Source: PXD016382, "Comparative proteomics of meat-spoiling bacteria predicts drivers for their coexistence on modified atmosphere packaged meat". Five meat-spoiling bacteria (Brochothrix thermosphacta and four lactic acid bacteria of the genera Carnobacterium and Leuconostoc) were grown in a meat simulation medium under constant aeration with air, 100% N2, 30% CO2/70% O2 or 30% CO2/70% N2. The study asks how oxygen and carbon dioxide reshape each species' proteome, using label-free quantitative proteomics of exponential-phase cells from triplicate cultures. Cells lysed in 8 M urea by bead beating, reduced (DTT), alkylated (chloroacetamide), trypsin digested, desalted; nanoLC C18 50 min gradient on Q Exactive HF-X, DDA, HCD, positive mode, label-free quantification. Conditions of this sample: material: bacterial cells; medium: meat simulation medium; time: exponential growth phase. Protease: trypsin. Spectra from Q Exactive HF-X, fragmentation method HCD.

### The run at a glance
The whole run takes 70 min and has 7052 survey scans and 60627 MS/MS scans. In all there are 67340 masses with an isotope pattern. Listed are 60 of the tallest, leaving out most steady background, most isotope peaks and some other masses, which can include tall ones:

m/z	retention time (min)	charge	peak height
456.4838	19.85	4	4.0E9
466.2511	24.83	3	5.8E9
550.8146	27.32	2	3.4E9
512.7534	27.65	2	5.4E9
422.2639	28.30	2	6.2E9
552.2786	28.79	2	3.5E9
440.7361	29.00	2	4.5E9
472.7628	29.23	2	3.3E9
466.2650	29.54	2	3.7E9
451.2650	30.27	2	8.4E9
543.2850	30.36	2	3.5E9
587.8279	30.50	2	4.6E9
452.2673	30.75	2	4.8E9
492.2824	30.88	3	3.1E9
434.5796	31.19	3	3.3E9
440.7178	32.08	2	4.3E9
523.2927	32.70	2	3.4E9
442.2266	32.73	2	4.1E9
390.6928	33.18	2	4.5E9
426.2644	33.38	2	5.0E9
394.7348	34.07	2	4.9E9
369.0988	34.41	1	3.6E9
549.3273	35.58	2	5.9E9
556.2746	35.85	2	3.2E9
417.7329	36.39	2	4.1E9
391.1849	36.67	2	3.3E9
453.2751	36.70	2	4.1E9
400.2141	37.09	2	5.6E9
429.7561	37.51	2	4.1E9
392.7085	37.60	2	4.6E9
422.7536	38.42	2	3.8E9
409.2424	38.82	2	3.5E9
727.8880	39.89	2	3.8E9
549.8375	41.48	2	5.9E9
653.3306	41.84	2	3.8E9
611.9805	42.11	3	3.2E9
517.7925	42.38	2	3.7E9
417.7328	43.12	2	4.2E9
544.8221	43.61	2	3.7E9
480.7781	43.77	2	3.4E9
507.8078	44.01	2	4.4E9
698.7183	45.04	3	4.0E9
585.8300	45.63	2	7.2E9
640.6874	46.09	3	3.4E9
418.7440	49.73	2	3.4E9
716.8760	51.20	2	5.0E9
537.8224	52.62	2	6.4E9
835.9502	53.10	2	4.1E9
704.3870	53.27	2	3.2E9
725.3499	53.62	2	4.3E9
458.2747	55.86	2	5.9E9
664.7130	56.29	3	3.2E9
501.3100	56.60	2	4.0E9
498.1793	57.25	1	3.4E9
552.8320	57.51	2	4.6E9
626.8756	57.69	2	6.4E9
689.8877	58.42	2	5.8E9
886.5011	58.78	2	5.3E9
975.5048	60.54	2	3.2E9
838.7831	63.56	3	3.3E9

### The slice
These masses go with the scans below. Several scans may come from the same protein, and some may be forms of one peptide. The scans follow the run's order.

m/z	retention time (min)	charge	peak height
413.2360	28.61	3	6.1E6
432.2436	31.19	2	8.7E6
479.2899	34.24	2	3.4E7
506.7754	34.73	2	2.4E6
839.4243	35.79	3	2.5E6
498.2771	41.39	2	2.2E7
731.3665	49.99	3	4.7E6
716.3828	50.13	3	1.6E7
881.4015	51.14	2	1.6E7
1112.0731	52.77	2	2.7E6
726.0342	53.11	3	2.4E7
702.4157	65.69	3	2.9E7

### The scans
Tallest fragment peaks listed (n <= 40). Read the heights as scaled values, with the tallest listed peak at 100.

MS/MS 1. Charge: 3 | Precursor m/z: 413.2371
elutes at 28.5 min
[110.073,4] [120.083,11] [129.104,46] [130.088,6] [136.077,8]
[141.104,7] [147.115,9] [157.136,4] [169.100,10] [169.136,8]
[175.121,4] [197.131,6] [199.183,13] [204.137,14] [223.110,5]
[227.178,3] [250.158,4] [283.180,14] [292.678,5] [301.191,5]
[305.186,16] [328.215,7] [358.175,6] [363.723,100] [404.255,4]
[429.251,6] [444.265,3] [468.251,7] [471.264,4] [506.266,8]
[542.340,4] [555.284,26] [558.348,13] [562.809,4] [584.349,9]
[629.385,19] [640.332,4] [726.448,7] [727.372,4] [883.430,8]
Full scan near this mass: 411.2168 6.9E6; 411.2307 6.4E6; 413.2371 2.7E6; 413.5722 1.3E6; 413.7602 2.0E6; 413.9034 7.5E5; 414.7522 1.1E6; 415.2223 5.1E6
Fragment assignments:
y1-H2O 129.104
y5 555.284
y3 305.186
y2 204.137
a2 199.183
b5 584.349
y1 147.115
y9^2+ 506.266
y8 883.430
immonium Y 136.077
b3-H2O^2+ 169.136
y4 468.251
int. KND 358.175
y1-NH3 130.088
b5^2+ 292.678
y10^2+ 562.809
int. IKND 471.264
b2 227.178
First choice: IIKNDVSYTGK
P(correct): 99%
Source protein: UvrABC system protein A (uvrA, A0AB35FXW6)

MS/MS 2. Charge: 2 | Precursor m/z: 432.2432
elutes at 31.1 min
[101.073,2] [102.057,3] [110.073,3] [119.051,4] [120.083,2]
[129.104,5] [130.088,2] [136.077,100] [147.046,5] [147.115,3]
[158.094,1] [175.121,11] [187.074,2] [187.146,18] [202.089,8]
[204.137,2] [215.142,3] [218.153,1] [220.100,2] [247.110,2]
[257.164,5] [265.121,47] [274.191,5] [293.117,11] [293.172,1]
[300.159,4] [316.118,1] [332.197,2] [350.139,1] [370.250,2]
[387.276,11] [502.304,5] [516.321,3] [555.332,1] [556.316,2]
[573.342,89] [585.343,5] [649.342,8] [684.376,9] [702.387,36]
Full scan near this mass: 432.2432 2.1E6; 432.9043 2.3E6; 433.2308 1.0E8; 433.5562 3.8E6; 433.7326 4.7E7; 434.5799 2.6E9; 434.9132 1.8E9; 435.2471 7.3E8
Fragment assignments:
a2 187.146
y6 649.342
y6-CH4SO 585.343
y5 502.304
y1-H2O 129.104
y1 147.115
b2 215.142
y3 332.197
y1-NH3 130.088
y2 218.153
First choice: TLM(ox)GLNAK
P(correct): 90%
Source protein: ABC transporter ATP-binding protein (KIJ07_01300, A0ABS7V1N6)
Further peaks fit a co-eluting peptide: YEGEIVR (2+), giving y1 175.121, y2 274.191, b2 293.117, b3 350.139, y3 387.276, y4 516.321, y5 573.342, y6 702.387

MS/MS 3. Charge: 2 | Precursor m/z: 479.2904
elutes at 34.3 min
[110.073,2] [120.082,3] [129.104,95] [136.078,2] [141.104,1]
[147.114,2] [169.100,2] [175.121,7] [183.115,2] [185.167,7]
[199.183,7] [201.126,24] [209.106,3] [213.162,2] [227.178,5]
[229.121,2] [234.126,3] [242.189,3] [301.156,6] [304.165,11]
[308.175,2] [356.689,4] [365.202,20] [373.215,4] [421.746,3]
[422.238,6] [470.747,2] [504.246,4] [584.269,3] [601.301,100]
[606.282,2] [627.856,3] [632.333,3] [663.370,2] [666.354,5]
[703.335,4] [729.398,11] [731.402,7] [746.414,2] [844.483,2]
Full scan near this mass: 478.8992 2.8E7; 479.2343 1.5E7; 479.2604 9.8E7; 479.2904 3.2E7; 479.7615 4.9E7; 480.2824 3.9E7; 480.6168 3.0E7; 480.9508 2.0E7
Fragment assignments:
y1-H2O 129.104
y7 731.402
a2 199.183
b2 227.178
y3 373.215
y6 632.333
y4-NH3^2+ 229.121
y1 147.114
y8 844.483
First choice: ILVTGTPEK
P(correct): 90%
Source protein: UvrABC system protein A (uvrA, A0AB35FXW6)

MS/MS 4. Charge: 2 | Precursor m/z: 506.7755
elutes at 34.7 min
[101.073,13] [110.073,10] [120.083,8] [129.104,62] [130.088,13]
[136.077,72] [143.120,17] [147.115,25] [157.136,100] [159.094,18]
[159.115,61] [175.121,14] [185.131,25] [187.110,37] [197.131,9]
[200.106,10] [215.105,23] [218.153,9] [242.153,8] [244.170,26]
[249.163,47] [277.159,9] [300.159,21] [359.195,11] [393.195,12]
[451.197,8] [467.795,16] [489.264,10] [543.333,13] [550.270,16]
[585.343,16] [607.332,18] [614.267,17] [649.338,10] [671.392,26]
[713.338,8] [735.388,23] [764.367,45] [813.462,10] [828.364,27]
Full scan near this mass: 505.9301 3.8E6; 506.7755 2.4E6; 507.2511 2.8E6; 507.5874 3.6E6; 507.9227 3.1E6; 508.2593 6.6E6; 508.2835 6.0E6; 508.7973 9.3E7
Fragment assignments:
immonium Y 136.077
a2 249.163
y6-CH4SO 671.392
y6 735.388
y5 607.332
y1 175.121
immonium Q 101.073
y5-CH4SO 543.333
y3 393.195
y6-H2O^2+ 359.195
b2 277.159
First choice: YLQTIM(ox)AR picked at isotope +1
P(correct): 60%
Next best: anything else (40%)
Source protein: UvrABC system protein A (uvrA, A0AB35FXW6), if the peptide is right

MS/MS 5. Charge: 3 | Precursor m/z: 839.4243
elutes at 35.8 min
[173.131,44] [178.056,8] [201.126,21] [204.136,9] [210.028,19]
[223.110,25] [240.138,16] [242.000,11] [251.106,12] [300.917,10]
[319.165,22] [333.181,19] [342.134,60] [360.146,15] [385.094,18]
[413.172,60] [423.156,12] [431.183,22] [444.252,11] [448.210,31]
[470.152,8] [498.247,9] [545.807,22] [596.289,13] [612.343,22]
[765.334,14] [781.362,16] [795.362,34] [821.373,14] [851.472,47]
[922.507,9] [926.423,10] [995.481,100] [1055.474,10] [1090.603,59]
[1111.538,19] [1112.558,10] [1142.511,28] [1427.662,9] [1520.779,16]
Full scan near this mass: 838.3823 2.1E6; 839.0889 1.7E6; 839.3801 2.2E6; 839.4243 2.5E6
Fragment assignments: none
First choice: unassigned

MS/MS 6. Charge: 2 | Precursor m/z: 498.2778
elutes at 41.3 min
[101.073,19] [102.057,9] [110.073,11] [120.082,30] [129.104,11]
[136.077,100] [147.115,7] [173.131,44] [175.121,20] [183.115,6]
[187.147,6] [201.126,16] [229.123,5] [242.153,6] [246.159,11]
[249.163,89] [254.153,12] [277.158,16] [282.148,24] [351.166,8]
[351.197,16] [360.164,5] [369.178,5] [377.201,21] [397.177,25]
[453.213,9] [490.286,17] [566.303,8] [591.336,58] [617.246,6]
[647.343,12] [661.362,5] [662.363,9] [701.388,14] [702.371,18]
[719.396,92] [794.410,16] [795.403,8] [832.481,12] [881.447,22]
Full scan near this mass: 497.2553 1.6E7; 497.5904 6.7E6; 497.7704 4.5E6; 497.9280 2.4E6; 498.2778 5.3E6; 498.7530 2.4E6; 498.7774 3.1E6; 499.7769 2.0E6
Fragment assignments:
immonium Y 136.077
y6 719.396
a2 249.163
y5 591.336
y3 377.201
y1 175.121
immonium Q 101.073
y6-NH3 702.371
y4 490.286
y6-H2O^2+ 351.197
b2 277.158
y6-H2O 701.388
y7 832.481
y2 246.159
int. LQ 242.153
First choice: YLQTIMAR
P(correct): 99%
Source protein: UvrABC system protein A (uvrA, A0AB35FXW6)

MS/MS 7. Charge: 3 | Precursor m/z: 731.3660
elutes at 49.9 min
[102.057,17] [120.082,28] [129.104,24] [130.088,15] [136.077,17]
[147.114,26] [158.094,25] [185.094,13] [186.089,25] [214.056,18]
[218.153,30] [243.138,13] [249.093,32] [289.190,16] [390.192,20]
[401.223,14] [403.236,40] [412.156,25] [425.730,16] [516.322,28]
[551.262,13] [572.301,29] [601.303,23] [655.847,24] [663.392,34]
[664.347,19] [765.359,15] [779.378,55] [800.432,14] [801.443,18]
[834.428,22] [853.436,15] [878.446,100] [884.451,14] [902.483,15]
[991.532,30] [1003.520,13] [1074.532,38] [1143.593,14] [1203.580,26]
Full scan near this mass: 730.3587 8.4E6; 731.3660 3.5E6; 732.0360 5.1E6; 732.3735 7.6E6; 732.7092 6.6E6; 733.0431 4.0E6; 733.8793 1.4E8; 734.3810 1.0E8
Fragment assignments:
b2 249.093
b3 412.156
y1-NH3 158.094
y12^2+ 655.847
y15^2+ 834.428
immonium E 102.057
immonium Y 136.077
b2-CH4SO 185.094
First choice: TM(ox)YILDEPTTGLHVDDISR
P(correct): 60%
Next best: anything else (40%)
Source protein: UvrABC system protein A (uvrA, A0AB35FXW6), if the peptide is right

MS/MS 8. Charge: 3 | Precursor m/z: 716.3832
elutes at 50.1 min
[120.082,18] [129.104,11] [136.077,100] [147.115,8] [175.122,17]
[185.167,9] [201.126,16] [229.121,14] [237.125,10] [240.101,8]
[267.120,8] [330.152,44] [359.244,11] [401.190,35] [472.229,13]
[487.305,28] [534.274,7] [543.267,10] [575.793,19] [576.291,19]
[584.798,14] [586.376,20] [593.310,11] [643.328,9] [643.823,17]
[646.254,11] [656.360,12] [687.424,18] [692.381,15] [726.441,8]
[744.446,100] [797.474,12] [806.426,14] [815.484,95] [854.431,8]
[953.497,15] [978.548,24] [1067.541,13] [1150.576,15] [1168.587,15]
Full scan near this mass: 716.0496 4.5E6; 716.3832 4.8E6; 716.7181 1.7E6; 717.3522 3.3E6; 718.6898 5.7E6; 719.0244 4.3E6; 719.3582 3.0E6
Fragment assignments:
y7 744.446
immonium Y 136.077
y8 815.484
y4 487.305
y9 978.548
y5 586.376
b5-NH3 576.291
b10-H2O^2+ 575.793
immonium F 120.082
y6 687.424
y1 175.122
a2 201.126
b10 1168.587
b10-H2O 1150.576
b8 953.497
b6 692.381
b10^2+ 584.798
b2 229.121
b7 806.426
b9 1067.541
y8-H2O 797.474
y3 359.244
b5 593.310
y7-H2O 726.441
b9^2+ 534.274
First choice: VENLHVNFNTYAGTVQAIR picked at isotope +1
P(correct): 99%
Source protein: ABC transporter ATP-binding protein (KIJ07_01300, A0ABS7V1N6)

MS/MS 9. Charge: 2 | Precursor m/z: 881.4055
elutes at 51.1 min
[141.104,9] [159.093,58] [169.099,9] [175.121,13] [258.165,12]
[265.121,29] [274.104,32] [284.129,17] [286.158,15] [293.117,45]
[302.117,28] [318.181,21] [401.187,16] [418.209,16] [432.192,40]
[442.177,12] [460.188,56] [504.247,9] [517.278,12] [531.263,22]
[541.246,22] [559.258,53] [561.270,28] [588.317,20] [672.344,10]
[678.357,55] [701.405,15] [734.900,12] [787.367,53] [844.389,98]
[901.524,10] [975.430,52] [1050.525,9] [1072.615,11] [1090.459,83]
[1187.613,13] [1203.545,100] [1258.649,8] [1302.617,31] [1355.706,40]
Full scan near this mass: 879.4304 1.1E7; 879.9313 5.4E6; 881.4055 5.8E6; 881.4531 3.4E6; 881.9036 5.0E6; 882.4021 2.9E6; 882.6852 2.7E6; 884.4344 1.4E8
Fragment assignments:
y13 1203.545
y10 844.389
y12 1090.459
immonium W 159.093
b4 460.188
b7 787.367
b5 559.258
b9 975.430
a4 432.192
b3 274.104
y14 1302.617
int. DW 302.117
y7 561.270
a5 531.263
b5-H2O 541.246
y4 318.181
int. GPE 284.129
int. DWV 401.187
int. WV 286.158
int. WV-CO 258.165
b4-H2O 442.177
b6 672.344
y6 504.247
First choice: SADWVIDMGPEGGEGGGK
P(correct): 99%
Source protein: UvrABC system protein A (uvrA, A0AB35FXW6)
Further peaks fit a co-eluting peptide: EYLPADGNSLLAVQDR (2+), giving y1 175.121, b2 293.117, y3 418.209, y4 517.278, y5 588.317, y6 701.405, y8 901.524, y11 1187.613, y12 1258.649, y13 1355.706

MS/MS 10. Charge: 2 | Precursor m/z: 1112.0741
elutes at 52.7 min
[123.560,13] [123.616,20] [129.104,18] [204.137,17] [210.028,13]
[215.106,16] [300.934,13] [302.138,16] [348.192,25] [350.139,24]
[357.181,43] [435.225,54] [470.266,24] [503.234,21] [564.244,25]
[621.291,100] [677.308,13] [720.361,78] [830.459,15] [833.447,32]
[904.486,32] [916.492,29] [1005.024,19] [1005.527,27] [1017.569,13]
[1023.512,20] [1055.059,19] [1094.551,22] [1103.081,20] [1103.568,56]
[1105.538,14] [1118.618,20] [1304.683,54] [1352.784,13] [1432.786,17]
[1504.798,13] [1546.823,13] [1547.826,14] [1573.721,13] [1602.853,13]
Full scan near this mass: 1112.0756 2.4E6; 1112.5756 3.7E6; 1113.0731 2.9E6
Fragment assignments:
y7 621.291
y8 720.361
parent-NH3^2+ 1103.568
y5 435.225
y14 1304.683
y9 833.447
y10 904.486
y20^2+ isotope 1005.527
y4 348.192
int. SFD 350.139
y12 1118.618
y20^2+ 1005.024
y1-H2O 129.104
y2 204.137
y15 1432.786
b2 215.106
b3 302.138
y17^2+ 830.459
y16 isotope 1547.826
b10 1105.538
y16 1546.823
y11 1017.569
b15 1602.853
First choice: DVSFDLNKGETLAIVGESGSGK
P(correct): 99%
Source protein: ABC transporter ATP-binding protein (KIJ07_01300, A0ABS7V1N6)

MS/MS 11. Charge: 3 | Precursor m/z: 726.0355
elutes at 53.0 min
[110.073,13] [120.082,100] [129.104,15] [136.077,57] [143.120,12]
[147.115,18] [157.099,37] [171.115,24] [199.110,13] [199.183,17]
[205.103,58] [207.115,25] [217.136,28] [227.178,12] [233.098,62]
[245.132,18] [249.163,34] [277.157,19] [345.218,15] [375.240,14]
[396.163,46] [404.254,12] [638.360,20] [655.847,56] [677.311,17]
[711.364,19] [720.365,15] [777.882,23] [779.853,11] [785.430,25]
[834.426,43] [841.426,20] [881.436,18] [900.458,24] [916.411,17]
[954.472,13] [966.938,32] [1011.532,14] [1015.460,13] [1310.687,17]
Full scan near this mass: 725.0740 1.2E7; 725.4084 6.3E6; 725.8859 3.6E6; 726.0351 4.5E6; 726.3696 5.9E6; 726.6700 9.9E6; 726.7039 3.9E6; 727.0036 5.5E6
Fragment assignments:
b2 233.098
a2 205.103
immonium Y 136.077
y12^2+ 655.847
b3 396.163
y15^2+ 834.426
int. YI-CO 249.163
int. GL 171.115
y14^2+ 777.882
y7 841.426
y13-H2O^2+ 711.364
int. YI 277.157
int. IL-CO 199.183
y12 1310.687
y13^2+ 720.365
y3 375.240
y9 1011.532
immonium H 110.073
int. PT 199.110
int. GL-CO 143.120
int. IL 227.178
First choice: TMYILDEPTTGLHVDDISR
P(correct): 99%
Source protein: UvrABC system protein A (uvrA, A0AB35FXW6)
Further peaks fit a co-eluting peptide: FPTAMAHEDNYDFSFSGLK (3+), giving y1 147.115, b2 245.132, y4 404.254, y6 638.360, y7 785.430, y8 900.458

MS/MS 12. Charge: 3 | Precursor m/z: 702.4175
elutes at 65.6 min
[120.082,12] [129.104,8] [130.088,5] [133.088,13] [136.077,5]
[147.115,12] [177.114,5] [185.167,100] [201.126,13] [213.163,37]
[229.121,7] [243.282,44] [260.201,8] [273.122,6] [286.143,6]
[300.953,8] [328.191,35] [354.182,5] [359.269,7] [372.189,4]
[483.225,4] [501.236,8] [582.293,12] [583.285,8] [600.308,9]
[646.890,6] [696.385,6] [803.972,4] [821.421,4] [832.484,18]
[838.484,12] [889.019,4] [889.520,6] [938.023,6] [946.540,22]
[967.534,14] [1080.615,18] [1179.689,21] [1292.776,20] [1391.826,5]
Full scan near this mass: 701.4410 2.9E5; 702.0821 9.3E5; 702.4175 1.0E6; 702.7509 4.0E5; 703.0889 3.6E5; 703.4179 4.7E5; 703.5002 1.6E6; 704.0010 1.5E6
Fragment assignments:
a2 185.167
b2 213.163
b3 328.191
y17^2+ 946.540
y10 1179.689
y11 1292.776
y9 1080.615
y15^2+ 832.484
y8 967.534
int. TV 201.126
y1 147.115
y7 838.484
y2 260.201
y1-H2O 129.104
int. DL 229.121
y3 359.269
y11^2+ 646.890
int. DLG 286.143
y16^2+ isotope 889.520
y17-NH3^2+ 938.023
int. GNT 273.122
y1-NH3 130.088
y16^2+ 889.019
y14^2+ 803.972
First choice: LVDLGNTVIVIEHNLDVIK picked at isotope +1
P(correct): 99%
Source protein: UvrABC system protein A (uvrA, A0AB35FXW6)

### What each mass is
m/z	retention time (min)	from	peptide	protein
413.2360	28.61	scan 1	IIKNDVSYTGK	uvrA
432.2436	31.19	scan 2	TLM(ox)GLNAK	ABC transporter ATP-binding protein (A0ABS7V1N6)
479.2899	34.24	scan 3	ILVTGTPEK	uvrA
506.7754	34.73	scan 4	YLQTIM(ox)AR picked at isotope +1 (uncertain)	uvrA, if the peptide is right
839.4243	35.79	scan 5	unknown	-
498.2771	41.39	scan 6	YLQTIMAR	uvrA
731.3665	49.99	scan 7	TM(ox)YILDEPTTGLHVDDISR (uncertain)	uvrA, if the peptide is right
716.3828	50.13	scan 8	VENLHVNFNTYAGTVQAIR picked at isotope +1	ABC transporter ATP-binding protein (A0ABS7V1N6)
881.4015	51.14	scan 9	SADWVIDMGPEGGEGGGK	uvrA
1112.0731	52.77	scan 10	DVSFDLNKGETLAIVGESGSGK	ABC transporter ATP-binding protein (A0ABS7V1N6)
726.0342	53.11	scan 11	TMYILDEPTTGLHVDDISR	uvrA
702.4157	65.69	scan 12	LVDLGNTVIVIEHNLDVIK picked at isotope +1	uvrA

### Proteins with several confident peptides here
- Scans 1, 3, 6, 9, 11 and 12: 6 peptides of UvrABC system protein A (uvrA, A0AB35FXW6). These scans cover residues 857-875 and 883-947 of its 956 residues. Scans 4 and 7 may belong here too.
- Scans 2, 8 and 10: 3 peptides of ABC transporter ATP-binding protein (KIJ07_01300, A0ABS7V1N6). These scans cover residues 8-48 and 54-61 of its 351 residues.